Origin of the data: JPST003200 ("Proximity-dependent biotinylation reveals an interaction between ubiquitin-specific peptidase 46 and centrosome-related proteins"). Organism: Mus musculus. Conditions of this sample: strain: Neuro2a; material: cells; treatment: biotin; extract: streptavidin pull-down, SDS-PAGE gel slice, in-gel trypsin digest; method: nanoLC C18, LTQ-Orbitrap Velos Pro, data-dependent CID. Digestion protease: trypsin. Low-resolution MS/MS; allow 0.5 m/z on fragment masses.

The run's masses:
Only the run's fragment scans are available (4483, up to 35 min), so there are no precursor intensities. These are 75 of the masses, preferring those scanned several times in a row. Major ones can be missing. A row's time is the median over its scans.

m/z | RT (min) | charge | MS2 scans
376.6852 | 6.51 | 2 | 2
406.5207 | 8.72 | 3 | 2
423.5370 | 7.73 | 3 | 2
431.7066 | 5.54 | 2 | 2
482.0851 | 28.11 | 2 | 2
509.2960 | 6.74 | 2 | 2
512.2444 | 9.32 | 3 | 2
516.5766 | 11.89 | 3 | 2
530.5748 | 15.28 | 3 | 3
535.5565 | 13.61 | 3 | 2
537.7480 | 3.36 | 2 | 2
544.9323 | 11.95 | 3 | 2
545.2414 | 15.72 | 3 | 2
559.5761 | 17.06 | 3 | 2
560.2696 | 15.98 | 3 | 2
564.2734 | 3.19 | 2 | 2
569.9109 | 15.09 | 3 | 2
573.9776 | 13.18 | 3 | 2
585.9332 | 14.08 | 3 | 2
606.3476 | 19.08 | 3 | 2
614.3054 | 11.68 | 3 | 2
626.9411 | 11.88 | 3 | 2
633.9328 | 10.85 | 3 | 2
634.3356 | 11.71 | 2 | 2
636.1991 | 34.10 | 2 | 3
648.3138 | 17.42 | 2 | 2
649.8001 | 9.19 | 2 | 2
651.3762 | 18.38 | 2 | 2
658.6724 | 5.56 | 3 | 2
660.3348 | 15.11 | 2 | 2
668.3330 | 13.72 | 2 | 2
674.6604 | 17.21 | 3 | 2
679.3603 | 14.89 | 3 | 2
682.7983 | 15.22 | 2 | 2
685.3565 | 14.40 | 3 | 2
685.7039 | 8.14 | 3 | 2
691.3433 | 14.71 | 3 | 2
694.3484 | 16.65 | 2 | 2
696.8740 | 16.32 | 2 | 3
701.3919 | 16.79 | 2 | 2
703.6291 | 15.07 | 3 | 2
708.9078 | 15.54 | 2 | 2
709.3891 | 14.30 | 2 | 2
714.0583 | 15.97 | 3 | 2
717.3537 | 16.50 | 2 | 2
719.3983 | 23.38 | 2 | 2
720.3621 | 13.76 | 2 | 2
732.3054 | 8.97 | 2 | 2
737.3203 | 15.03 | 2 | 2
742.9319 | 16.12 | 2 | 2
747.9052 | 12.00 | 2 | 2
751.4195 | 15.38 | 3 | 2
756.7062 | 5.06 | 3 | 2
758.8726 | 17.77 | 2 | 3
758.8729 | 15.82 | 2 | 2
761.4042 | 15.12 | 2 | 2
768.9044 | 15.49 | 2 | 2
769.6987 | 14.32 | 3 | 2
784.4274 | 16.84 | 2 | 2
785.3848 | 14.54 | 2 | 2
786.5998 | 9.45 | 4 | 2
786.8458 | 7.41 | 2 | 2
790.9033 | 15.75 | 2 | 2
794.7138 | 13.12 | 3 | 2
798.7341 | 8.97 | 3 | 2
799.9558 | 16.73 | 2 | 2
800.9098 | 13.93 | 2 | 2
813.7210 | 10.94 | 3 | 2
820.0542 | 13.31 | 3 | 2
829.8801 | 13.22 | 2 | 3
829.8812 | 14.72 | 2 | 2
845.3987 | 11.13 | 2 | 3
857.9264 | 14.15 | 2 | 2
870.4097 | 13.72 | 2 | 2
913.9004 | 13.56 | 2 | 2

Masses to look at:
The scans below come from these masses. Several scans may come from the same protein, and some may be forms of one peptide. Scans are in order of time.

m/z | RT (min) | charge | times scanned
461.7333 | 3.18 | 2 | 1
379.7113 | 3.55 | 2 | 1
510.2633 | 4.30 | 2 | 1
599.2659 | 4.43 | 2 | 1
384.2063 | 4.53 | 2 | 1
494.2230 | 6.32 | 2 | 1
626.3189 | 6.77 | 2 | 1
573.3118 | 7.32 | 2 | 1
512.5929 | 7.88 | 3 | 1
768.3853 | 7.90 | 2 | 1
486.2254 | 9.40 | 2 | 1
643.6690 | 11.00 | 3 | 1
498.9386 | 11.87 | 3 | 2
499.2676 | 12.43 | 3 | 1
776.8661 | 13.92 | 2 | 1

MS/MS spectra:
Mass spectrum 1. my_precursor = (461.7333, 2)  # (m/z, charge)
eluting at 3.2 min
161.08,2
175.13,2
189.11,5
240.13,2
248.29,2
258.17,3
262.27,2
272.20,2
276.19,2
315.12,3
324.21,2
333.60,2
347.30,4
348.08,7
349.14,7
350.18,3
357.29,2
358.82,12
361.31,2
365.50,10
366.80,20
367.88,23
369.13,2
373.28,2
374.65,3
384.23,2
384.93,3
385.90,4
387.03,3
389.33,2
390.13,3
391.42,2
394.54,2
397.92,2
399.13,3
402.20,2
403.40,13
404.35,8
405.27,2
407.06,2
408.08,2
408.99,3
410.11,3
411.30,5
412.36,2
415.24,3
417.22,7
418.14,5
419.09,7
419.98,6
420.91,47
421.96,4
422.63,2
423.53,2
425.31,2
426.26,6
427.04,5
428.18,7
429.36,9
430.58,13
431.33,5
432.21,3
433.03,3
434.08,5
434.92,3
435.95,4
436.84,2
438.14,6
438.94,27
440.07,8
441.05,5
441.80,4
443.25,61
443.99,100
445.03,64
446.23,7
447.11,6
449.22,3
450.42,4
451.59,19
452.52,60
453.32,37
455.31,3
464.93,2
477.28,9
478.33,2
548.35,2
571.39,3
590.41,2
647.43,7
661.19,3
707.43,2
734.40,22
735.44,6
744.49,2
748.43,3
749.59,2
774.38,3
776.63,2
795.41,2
Interpreted peaks:
175.13 y1
189.11 b2
258.17 b3-H2O
262.27 y2
315.12 b4-H2O
349.14 y3
358.82 y7-H2O²⁺
367.88 y7²⁺
428.18 b5-H2O
452.52 parent-H2O²⁺
477.28 y4
478.33 y4 isotope
590.41 y5
647.43 y6
734.40 y7
735.44 y7 isotope
748.43 b8
749.59 b8 isotope
Candidates:
#1 TSSGLQSSR (prob. 0.99)
Source protein: CREB-regulated transcription coactivator 3 (Crtc3, Q91X84)

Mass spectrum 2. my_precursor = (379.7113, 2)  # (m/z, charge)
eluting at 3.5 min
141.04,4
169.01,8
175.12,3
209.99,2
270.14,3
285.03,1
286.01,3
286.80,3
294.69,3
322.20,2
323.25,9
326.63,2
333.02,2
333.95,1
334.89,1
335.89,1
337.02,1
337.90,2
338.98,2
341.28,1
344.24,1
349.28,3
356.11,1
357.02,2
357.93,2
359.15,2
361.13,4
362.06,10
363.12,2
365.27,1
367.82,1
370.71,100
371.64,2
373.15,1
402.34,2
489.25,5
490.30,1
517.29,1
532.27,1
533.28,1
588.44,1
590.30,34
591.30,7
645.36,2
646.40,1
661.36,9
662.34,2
Interpreted peaks:
175.12 y1
270.14 b3
294.69 y6²⁺
323.25 y7²⁺
361.13 y3
370.71 parent-H2O²⁺
489.25 y5
490.30 y5 isotope
645.36 y7
646.40 y7 isotope
Candidates:
#1 [Acetyl]-AGVGAVSR (prob. 0.95)
Source protein: Succinate dehydrogenase [ubiquinone] flavoprotein subunit, mitochondrial (Sdha, Q8K2B3)

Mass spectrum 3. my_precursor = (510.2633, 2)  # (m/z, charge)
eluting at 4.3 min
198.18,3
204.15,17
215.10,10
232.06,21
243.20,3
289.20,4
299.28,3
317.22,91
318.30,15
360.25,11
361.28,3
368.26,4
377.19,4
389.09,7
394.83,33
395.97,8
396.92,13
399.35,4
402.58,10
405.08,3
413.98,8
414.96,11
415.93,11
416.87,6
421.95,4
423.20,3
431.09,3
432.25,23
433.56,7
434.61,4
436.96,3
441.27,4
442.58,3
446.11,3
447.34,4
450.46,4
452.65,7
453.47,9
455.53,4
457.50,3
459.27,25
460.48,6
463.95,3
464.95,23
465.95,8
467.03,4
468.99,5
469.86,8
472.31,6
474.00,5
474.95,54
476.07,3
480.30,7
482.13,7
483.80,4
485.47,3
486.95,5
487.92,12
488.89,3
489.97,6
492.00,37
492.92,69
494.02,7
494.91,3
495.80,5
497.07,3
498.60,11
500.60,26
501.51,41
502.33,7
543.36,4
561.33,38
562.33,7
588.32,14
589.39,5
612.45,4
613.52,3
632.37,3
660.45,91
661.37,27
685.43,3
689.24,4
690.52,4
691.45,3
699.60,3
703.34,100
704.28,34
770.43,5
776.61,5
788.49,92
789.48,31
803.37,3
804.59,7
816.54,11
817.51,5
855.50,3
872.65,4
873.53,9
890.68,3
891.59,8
Interpreted peaks:
204.15 y2 or a2
215.10 b2-NH3
232.06 b2
299.28 y3-H2O
317.22 y3
360.25 b3
361.28 b3 isotope
394.83 y7²⁺
432.25 y4
441.27 b4-H2O
459.27 b4
474.95 y8²⁺
501.51 parent-H2O²⁺
561.33 y5
562.33 y5 isotope
588.32 b5
589.39 b5 isotope
660.45 y6
661.37 y6 isotope
703.34 b6
704.28 b6 isotope
770.43 y7-H2O
788.49 y7
789.48 y7 isotope
816.54 b7
817.51 b7 isotope
855.50 b8-H2O
873.53 b8
Candidates:
#1 AC[Carbamidomethyl]KVEDLGK (prob. 0.99)
Source protein: WD repeat-containing protein 48 (Wdr48, Q8BH57)

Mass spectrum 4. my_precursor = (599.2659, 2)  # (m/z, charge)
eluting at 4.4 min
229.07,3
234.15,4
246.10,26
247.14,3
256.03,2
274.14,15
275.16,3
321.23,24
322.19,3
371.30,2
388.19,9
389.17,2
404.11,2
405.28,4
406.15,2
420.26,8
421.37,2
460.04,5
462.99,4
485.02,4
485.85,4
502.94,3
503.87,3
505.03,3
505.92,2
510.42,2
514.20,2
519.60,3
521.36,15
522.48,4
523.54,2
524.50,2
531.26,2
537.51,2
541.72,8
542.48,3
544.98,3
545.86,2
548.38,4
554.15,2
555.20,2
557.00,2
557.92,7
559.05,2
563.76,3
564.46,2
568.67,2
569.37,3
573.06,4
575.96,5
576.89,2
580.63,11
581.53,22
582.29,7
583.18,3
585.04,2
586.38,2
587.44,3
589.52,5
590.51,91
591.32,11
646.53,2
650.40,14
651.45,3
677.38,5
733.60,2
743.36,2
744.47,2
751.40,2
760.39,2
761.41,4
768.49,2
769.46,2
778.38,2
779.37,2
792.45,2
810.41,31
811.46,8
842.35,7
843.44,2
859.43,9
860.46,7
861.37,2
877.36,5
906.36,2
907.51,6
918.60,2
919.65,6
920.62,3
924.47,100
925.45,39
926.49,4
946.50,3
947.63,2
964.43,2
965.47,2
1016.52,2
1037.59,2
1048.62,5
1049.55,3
Interpreted peaks:
234.15 y2
246.10 a2
274.14 b2
321.23 y3
388.19 b3
389.17 b3 isotope
420.26 y4
421.37 y4 isotope
521.36 y5
522.48 y5 isotope
548.38 b4
590.51 parent-H2O²⁺
650.40 y6
651.45 y6 isotope
677.38 b5
810.41 y7
811.46 y7 isotope
859.43 b7-H2O
877.36 b7
907.51 y8-NH3
924.47 y8
925.45 y8 isotope
946.50 b8-H2O
964.43 b8
Candidates:
#1 C[Carbamidomethyl]LNC[Carbamidomethyl]ETVSSK (prob. 0.99)
Source protein: Ubiquitin carboxyl-terminal hydrolase 46 (Usp46, P62069)

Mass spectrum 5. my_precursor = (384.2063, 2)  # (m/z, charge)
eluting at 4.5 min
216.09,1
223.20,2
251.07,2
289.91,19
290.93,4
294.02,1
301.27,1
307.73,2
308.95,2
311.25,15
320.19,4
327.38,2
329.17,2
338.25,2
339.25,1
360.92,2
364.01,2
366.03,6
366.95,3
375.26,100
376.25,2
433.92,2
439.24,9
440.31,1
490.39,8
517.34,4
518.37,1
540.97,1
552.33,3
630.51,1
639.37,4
Interpreted peaks:
311.25 b4-H2O or y5-H2O²⁺
329.17 b4
338.25 y2
375.26 parent-H2O²⁺
439.24 y3
440.31 y3 isotope
552.33 y4
639.37 y5
Candidates:
#1 AGSITYR (prob. 0.95)
Source protein: Dystrophia myotonica WD repeat-containing protein (Dmwd, Q08274)

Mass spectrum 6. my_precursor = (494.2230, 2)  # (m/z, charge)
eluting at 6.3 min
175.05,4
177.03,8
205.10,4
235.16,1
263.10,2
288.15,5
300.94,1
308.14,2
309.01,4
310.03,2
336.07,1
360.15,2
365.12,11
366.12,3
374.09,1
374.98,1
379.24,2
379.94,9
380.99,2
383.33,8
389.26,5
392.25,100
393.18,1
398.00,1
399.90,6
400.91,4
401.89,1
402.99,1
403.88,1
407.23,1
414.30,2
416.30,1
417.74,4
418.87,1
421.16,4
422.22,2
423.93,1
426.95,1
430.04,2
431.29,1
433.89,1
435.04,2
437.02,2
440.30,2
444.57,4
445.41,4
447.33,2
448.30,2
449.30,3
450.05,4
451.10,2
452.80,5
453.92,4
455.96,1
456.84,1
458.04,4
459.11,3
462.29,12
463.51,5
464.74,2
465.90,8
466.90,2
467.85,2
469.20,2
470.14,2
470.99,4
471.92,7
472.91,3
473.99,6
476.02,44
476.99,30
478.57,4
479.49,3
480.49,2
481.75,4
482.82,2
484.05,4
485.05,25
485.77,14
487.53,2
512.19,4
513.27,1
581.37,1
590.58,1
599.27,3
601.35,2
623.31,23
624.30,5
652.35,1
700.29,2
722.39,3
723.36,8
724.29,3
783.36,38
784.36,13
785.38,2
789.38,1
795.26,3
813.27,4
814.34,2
Interpreted peaks:
175.05 y1
177.03 a2
205.10 b2
288.15 y2
365.12 b3
366.12 b3 isotope
389.26 y3
392.25 y6²⁺
485.05 parent-H2O²⁺
512.19 b4
513.27 b4 isotope
599.27 b5
623.31 y5
624.30 y5 isotope
700.29 b6
783.36 y6
784.36 y6 isotope
795.26 b7-H2O
813.27 b7
814.34 b7 isotope
Candidates:
#1 GFC[Carbamidomethyl]M[Oxidation]STLR (prob. 0.99)
Source protein: WD repeat-containing protein 48 (Wdr48, Q8BH57)

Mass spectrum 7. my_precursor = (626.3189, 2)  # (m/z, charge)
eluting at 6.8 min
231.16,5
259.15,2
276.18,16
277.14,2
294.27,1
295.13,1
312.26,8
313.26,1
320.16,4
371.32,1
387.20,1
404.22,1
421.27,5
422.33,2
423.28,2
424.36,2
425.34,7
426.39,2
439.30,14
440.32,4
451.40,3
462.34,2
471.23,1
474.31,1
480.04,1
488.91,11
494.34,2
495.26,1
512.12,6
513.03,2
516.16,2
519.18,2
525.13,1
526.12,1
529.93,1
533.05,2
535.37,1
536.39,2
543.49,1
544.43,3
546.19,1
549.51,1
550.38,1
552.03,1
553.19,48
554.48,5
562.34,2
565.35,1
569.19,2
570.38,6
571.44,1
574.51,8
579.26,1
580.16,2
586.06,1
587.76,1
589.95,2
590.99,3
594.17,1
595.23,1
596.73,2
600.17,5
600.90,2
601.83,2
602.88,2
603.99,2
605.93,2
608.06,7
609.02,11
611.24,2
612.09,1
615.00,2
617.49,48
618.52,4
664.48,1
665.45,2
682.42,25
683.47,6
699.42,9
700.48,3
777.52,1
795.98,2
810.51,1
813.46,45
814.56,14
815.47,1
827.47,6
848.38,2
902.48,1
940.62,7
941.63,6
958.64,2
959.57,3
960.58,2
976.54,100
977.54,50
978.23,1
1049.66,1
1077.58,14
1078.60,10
Interpreted peaks:
276.18 b2
312.26 y2
421.27 b3-H2O
425.34 y3
426.39 y3 isotope
439.30 b3
440.32 b3 isotope
488.91 y7²⁺
553.19 y4 or y8²⁺
570.38 b4
571.44 b4 isotope
617.49 parent-H2O²⁺
665.45 y5-NH3
682.42 y5
683.47 y5 isotope
699.42 b5
700.48 b5 isotope
813.46 y6
814.56 y6 isotope
827.47 b6
940.62 b7
959.57 y7-NH3
960.58 y7-NH3 isotope
976.54 y7
977.54 y7 isotope
1077.58 b8
1078.60 b8 isotope
Candidates:
#1 FKYMEQLHR (prob. 0.99)
Source protein: Ubiquitin carboxyl-terminal hydrolase 46 (Usp46, P62069)

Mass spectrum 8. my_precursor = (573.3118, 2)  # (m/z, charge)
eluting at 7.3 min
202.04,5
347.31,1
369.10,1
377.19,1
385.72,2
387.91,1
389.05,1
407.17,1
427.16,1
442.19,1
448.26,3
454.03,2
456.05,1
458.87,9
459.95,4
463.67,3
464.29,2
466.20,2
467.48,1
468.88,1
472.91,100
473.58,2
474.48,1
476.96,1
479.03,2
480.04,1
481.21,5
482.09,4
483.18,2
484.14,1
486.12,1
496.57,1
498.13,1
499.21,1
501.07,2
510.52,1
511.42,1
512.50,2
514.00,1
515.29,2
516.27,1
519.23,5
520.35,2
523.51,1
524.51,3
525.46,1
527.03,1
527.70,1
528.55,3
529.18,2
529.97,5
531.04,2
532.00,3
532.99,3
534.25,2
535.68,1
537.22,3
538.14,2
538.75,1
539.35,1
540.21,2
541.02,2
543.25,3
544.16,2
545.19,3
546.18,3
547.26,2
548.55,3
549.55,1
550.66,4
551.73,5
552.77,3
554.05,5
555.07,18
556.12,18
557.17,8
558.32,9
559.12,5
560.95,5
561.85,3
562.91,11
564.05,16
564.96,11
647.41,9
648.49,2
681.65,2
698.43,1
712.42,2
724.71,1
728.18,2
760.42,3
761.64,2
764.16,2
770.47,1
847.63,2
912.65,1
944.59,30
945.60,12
Interpreted peaks:
202.04 b2
448.26 y4
472.91 y9²⁺
481.21 b5-H2O
519.23 y5
520.35 y5 isotope
564.05 parent-H2O²⁺
647.41 y6
648.49 y6 isotope
760.42 y7
847.63 y8
944.59 y9
945.60 y9 isotope
Candidates:
#1 SNPSIQATLSK (prob. 0.99)
Source protein: CREB-regulated transcription coactivator 3 (Crtc3, Q91X84)

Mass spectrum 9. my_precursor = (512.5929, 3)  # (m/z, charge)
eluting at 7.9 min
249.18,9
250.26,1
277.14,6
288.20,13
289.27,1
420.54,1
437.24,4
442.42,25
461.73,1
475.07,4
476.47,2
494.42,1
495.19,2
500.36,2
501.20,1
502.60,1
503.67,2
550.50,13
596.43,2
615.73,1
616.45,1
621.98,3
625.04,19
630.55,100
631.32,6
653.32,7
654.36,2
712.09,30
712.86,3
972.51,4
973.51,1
Interpreted peaks:
249.18 a2
277.14 b2
288.20 y2
437.24 b3
442.42 y7²⁺
475.07 y11³⁺
500.36 y4
501.20 y4 isotope
550.50 y9²⁺
596.43 y5-H2O
625.04 b10²⁺
630.55 y10²⁺
653.32 b5
654.36 b5 isotope
712.09 y11²⁺
Candidates:
#1 IYC[Carbamidomethyl]TDLRNPDIR (prob. 0.99)
Source protein: WD repeat-containing protein 48 (Wdr48, Q8BH57)

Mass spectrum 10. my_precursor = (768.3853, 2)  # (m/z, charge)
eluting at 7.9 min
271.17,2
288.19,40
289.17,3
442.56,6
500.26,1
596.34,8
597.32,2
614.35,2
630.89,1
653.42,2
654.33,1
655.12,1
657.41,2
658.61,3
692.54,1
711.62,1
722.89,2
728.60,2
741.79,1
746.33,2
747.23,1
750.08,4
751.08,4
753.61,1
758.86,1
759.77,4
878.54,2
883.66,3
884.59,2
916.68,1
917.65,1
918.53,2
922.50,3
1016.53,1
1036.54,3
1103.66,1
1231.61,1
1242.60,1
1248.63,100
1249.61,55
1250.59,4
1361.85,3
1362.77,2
Interpreted peaks:
288.19 y2
442.56 y7²⁺
596.34 y5-H2O
614.35 y5
883.66 y7
884.59 y7 isotope
922.50 b7
1036.54 b8
1248.63 b10
1249.61 b10 isotope
1361.85 b11
1362.77 b11 isotope
Candidates:
#1 IYC[Carbamidomethyl]TDLRNPDIR (prob. 0.99)
Source protein: WD repeat-containing protein 48 (Wdr48, Q8BH57)

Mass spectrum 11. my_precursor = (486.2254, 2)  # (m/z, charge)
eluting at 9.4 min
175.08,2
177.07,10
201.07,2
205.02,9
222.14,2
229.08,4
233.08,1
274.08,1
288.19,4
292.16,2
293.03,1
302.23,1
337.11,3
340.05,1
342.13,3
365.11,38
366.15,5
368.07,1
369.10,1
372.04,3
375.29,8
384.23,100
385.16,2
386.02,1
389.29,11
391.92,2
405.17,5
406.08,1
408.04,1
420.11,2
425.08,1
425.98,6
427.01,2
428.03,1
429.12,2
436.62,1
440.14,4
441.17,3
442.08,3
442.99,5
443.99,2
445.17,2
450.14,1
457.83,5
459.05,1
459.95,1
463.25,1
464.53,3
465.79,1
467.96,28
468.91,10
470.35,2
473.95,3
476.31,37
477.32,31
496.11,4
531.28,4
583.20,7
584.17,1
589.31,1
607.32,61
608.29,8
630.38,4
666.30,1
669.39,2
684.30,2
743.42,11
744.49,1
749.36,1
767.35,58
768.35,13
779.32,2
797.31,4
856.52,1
Relative to scan 6, the neutral mass is about 16.00 Da lighter. The peaks in common include that scan's b2, b3, y1, y2 and y3. Shifted by that mass: scan 6's b4 to 496.11, b5 to 583.20, b7 to 797.31, y5 to 607.32, y6 to 767.35.
Interpreted peaks:
175.08 y1
177.07 a2
205.02 b2
288.19 y2
337.11 a3
365.11 b3
366.15 b3 isotope
375.29 y6-H2O²⁺
384.23 y6²⁺
389.29 y3
457.83 y7²⁺
476.31 y4
496.11 b4
583.20 b5
584.17 b5 isotope
607.32 y5
608.29 y5 isotope
767.35 y6
768.35 y6 isotope
779.32 b7-H2O
797.31 b7
Candidates:
#1 GFC[Carbamidomethyl]MSTLR (prob. 0.99)
Source protein: WD repeat-containing protein 48 (Wdr48, Q8BH57)

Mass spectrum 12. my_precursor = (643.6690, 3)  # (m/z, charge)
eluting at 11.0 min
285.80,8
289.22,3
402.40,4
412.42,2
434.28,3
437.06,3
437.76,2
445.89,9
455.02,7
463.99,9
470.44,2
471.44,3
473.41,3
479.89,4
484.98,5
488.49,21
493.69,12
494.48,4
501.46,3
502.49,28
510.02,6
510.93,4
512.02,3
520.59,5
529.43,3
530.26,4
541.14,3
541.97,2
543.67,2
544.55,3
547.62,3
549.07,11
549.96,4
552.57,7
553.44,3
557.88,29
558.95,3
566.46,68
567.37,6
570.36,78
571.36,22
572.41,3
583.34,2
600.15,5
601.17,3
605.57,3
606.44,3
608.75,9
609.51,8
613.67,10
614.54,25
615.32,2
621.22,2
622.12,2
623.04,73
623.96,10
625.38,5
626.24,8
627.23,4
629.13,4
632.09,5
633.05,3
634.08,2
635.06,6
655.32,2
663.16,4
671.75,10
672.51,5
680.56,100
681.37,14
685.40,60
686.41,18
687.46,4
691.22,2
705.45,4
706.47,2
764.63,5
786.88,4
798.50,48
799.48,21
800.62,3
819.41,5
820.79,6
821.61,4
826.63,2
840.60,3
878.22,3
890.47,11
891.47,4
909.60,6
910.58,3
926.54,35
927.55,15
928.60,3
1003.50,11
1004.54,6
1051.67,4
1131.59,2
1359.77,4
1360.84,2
Interpreted peaks:
285.80 y5²⁺
289.22 y2
434.28 b3
445.89 b8²⁺
463.99 y8²⁺
473.41 y4
502.49 b9²⁺
566.46 b10²⁺
570.36 y5
571.36 y5 isotope
623.04 b11²⁺
680.56 b12²⁺
685.40 y6
686.41 y6 isotope
705.45 b6
706.47 b6 isotope
798.50 y7
799.48 y7 isotope
819.41 b7
826.63 y15²⁺
890.47 b8
891.47 b8 isotope
926.54 y8
927.55 y8 isotope
1003.50 b9
1004.54 b9 isotope
1131.59 b10
1359.77 b12
1360.84 b12 isotope
Candidates:
#1 YNRN[Deamidated]GVNALQLDPALNR (prob. 0.85)
#2 YNRNGVN[Deamidated]ALQLDPALNR (prob. 0.10)
The doubt is over which residue is modified.
Source protein: WD repeat-containing protein 48 (Wdr48, Q8BH57)

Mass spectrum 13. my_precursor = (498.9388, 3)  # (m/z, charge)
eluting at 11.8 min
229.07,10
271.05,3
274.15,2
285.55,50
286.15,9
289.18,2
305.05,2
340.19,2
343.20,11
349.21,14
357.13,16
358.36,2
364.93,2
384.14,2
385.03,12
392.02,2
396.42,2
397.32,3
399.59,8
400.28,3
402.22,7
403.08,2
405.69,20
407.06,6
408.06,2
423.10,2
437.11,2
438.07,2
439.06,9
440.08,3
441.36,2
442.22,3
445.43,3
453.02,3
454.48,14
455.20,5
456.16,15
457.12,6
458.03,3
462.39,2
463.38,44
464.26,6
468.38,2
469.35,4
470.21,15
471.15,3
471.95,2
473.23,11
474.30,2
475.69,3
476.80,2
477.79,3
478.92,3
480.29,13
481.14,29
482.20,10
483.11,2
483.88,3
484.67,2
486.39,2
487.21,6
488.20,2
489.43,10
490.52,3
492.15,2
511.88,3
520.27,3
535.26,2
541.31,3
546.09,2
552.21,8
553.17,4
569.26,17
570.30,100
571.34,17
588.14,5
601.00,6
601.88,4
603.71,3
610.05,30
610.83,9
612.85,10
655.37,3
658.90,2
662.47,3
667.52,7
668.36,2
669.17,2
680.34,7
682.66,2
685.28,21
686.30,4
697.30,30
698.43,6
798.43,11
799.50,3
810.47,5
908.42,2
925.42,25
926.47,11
Against scan 12, this peptide measures about 434.19 Da lighter. Shared peaks include that scan's y4, y5, y5²⁺, y6 and y7. Shifted by that mass, divided by the ion's charge: that scan's b8 to 456.16 (b5 here), b9 to 569.26 (b6 here), b10 to 697.30 (b7 here), b10²⁺ to 349.21 (b7²⁺ here), b11²⁺ to 405.69 (b8²⁺ here).
Interpreted peaks:
285.55 y5²⁺
343.20 y6²⁺
349.21 b7²⁺
357.13 a4
399.59 y7²⁺
402.22 y3
403.08 y3 isotope
405.69 b8²⁺
439.06 b5-NH3
440.08 b5-NH3 isotope
456.16 b5
457.12 b5 isotope
463.38 b9²⁺
473.23 y4
474.30 y4 isotope
520.27 y9²⁺
569.26 b6
570.30 y5
571.34 y5 isotope
612.85 y11²⁺
662.47 y12²⁺
685.28 y6
686.30 y6 isotope
697.30 b7
698.43 b7 isotope
798.43 y7
799.50 y7 isotope
810.47 b8
925.42 b9
Candidates:
#1 NGVNALQLDPALNR (prob. 0.99)
Source protein: WD repeat-containing protein 48 (Wdr48, Q8BH57)

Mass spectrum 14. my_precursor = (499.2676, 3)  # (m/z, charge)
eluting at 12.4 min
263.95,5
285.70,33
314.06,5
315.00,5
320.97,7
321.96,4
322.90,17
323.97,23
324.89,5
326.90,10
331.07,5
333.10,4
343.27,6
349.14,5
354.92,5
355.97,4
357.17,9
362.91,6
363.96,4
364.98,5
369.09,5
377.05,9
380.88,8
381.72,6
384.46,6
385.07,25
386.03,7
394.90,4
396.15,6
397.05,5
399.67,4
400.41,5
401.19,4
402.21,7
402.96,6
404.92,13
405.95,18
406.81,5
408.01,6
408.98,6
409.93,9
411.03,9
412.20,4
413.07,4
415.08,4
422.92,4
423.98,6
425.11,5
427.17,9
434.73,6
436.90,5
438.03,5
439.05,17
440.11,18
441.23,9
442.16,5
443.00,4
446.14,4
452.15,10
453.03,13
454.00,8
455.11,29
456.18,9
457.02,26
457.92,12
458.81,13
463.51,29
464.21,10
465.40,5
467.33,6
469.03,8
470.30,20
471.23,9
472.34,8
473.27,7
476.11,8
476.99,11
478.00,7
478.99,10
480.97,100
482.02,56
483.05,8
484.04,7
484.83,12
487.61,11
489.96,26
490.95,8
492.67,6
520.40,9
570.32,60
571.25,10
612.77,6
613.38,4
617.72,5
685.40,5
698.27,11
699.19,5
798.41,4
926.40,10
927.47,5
Relative to scan 13, the neutral mass is about 0.99 Da heavier. Shared peaks include that scan's y3, y5, y6, y7, y7²⁺, y9²⁺ and y11²⁺.
Interpreted peaks:
285.70 y5²⁺ or b6²⁺
369.09 b4-NH3
399.67 y7²⁺
402.21 y3
440.11 b5-NH3
464.21 y8²⁺ or b9²⁺
520.40 y9²⁺
570.32 y5
571.25 y5 isotope
612.77 y11²⁺
685.40 y6
698.27 b7
699.19 b7 isotope
798.41 y7
926.40 y8 or b9
Candidates:
#1 N[Deamidated]GVNALQLDPALNR (prob. 0.75)
#2 NGVN[Deamidated]ALQLDPALNR (prob. 0.10)
#3 NGVNALQ[Deamidated]LDPALNR (prob. 0.10)
The doubt is over which residue is modified.
Source protein: WD repeat-containing protein 48 (Wdr48, Q8BH57)

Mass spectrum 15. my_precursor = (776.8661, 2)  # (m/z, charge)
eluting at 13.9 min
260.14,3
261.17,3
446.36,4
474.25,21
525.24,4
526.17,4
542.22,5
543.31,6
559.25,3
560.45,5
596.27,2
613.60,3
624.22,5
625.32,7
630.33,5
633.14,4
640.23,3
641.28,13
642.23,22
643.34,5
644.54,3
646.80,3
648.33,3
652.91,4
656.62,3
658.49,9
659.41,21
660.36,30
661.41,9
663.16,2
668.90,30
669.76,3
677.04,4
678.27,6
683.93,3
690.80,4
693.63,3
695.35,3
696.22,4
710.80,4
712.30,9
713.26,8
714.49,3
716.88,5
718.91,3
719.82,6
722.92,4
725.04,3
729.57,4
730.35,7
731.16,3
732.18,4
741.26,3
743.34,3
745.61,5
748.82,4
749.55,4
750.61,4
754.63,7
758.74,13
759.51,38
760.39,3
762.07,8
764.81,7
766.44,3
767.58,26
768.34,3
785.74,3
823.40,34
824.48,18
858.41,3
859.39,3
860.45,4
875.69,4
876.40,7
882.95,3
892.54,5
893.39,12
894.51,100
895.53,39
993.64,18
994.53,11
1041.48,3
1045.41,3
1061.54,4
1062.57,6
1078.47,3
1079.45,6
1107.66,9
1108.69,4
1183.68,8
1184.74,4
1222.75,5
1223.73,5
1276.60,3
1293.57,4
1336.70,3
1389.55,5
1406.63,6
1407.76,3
Interpreted peaks:
260.14 y2
474.25 y4
542.22 b5-H2O
543.31 b5-NH3
641.28 b6-H2O
642.23 b6-NH3
659.41 b6
660.36 y5
661.41 y5 isotope
668.90 y11²⁺
712.30 b7-H2O
730.35 b7
731.16 b7 isotope
823.40 y6
824.48 y6 isotope
893.39 b8
894.51 y7
895.53 y7 isotope
993.64 y8
994.53 y8 isotope
1061.54 b9-H2O
1079.45 b9
1107.66 y9
1108.69 y9 isotope
1222.75 y10
1223.73 y10 isotope
1276.60 b11-NH3
1293.57 b11
1336.70 y11
1389.55 b12-NH3
1406.63 b12
1407.76 b12 isotope
Candidates:
#1 DTNN[Deamidated]NVAYWDVLK (prob. 0.65)
#2 DTNNN[Deamidated]VAYWDVLK (prob. 0.15)
#3 DTN[Deamidated]NNVAYWDVLK (prob. 0.15)
The doubt is over which residue is modified.
Source protein: WD repeat-containing protein 48 (Wdr48, Q8BH57)

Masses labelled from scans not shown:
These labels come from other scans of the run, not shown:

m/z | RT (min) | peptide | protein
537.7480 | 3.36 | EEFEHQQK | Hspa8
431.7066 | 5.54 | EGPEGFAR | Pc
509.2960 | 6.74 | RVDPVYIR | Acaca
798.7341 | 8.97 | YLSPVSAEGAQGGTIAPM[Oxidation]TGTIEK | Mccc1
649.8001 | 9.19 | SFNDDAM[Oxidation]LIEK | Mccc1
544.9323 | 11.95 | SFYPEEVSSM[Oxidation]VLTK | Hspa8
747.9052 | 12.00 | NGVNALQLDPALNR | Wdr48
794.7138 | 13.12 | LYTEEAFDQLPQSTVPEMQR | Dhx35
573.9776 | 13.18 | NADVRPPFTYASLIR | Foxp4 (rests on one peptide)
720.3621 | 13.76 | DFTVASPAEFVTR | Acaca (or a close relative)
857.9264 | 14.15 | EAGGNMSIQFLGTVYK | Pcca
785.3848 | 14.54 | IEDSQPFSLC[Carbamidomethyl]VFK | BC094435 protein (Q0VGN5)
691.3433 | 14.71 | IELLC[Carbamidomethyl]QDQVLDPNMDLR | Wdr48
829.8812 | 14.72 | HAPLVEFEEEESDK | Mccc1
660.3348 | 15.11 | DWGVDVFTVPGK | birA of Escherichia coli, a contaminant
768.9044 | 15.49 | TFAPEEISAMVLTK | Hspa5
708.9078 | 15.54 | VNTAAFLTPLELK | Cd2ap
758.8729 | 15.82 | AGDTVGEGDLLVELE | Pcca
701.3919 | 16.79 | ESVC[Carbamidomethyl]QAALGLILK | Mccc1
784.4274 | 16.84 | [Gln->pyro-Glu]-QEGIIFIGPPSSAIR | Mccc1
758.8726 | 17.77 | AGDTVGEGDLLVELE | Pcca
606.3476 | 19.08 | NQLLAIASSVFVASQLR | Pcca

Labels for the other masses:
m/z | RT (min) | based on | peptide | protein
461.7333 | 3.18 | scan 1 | TSSGLQSSR | Crtc3
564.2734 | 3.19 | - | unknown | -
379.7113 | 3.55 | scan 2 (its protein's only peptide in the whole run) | [Acetyl]-AGVGAVSR | Sdha (rests on one peptide)
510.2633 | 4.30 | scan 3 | AC[Carbamidomethyl]KVEDLGK | Wdr48
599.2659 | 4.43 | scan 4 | C[Carbamidomethyl]LNC[Carbamidomethyl]ETVSSK | Usp46
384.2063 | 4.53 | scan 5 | AGSITYR | Dmwd
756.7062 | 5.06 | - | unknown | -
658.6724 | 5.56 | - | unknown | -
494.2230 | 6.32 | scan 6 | GFC[Carbamidomethyl]M[Oxidation]STLR | Wdr48
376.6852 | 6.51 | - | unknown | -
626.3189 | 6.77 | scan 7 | FKYMEQLHR | Usp46
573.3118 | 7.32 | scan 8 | SNPSIQATLSK | Crtc3
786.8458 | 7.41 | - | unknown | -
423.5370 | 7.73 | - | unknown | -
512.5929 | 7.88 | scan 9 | IYC[Carbamidomethyl]TDLRNPDIR | Wdr48
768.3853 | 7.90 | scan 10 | IYC[Carbamidomethyl]TDLRNPDIR | Wdr48
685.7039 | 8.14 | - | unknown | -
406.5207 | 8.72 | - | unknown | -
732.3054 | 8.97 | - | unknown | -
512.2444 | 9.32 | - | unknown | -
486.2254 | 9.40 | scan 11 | GFC[Carbamidomethyl]MSTLR | Wdr48
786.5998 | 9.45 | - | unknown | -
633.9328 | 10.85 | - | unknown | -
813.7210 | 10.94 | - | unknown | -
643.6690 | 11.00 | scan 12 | YNRN[Deamidated]GVNALQLDPALNR (site uncertain) | Wdr48
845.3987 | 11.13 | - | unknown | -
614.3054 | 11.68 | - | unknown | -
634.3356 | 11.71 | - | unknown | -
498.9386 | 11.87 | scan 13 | NGVNALQLDPALNR | Wdr48
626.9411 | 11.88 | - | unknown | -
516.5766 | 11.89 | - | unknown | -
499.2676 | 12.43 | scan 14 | N[Deamidated]GVNALQLDPALNR (site uncertain) | Wdr48
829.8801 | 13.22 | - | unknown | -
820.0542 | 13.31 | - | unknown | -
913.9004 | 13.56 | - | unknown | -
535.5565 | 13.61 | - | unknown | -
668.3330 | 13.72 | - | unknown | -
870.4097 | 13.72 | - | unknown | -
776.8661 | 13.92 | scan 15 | DTNN[Deamidated]NVAYWDVLK (site uncertain) | Wdr48
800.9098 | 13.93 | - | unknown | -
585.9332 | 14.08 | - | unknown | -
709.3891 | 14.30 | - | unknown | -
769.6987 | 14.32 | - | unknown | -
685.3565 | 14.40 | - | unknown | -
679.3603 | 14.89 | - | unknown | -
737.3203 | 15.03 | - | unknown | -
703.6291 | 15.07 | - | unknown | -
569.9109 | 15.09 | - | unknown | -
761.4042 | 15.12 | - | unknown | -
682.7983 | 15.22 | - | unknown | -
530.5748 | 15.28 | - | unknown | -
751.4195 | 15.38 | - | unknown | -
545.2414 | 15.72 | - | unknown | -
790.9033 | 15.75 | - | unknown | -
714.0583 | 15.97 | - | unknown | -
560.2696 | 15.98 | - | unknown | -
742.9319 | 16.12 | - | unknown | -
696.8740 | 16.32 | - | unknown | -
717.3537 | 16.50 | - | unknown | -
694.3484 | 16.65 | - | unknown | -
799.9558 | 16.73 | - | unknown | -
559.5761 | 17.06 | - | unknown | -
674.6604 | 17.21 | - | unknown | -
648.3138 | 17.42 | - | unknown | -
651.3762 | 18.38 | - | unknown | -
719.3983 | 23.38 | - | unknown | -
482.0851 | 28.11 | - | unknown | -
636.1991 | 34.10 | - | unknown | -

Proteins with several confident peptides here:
- Scans 1 and 8: 2 peptides of CREB-regulated transcription coactivator 3 (Crtc3, Q91X84). These scans cover residues 320-339 of its 619 residues.
- Scans 3, 6, 9, 10, 11, 12, 13, 14 and 15: 6 peptides of WD repeat-containing protein 48 (Wdr48, Q8BH57). These scans cover residues 28-44, 107-114, 276-287 and 379-400 of its 676 residues.
- Scans 4 and 7: 2 peptides of Ubiquitin carboxyl-terminal hydrolase 46 (Usp46, P62069). These scans cover residues 182-191 and 258-266 of its 366 residues.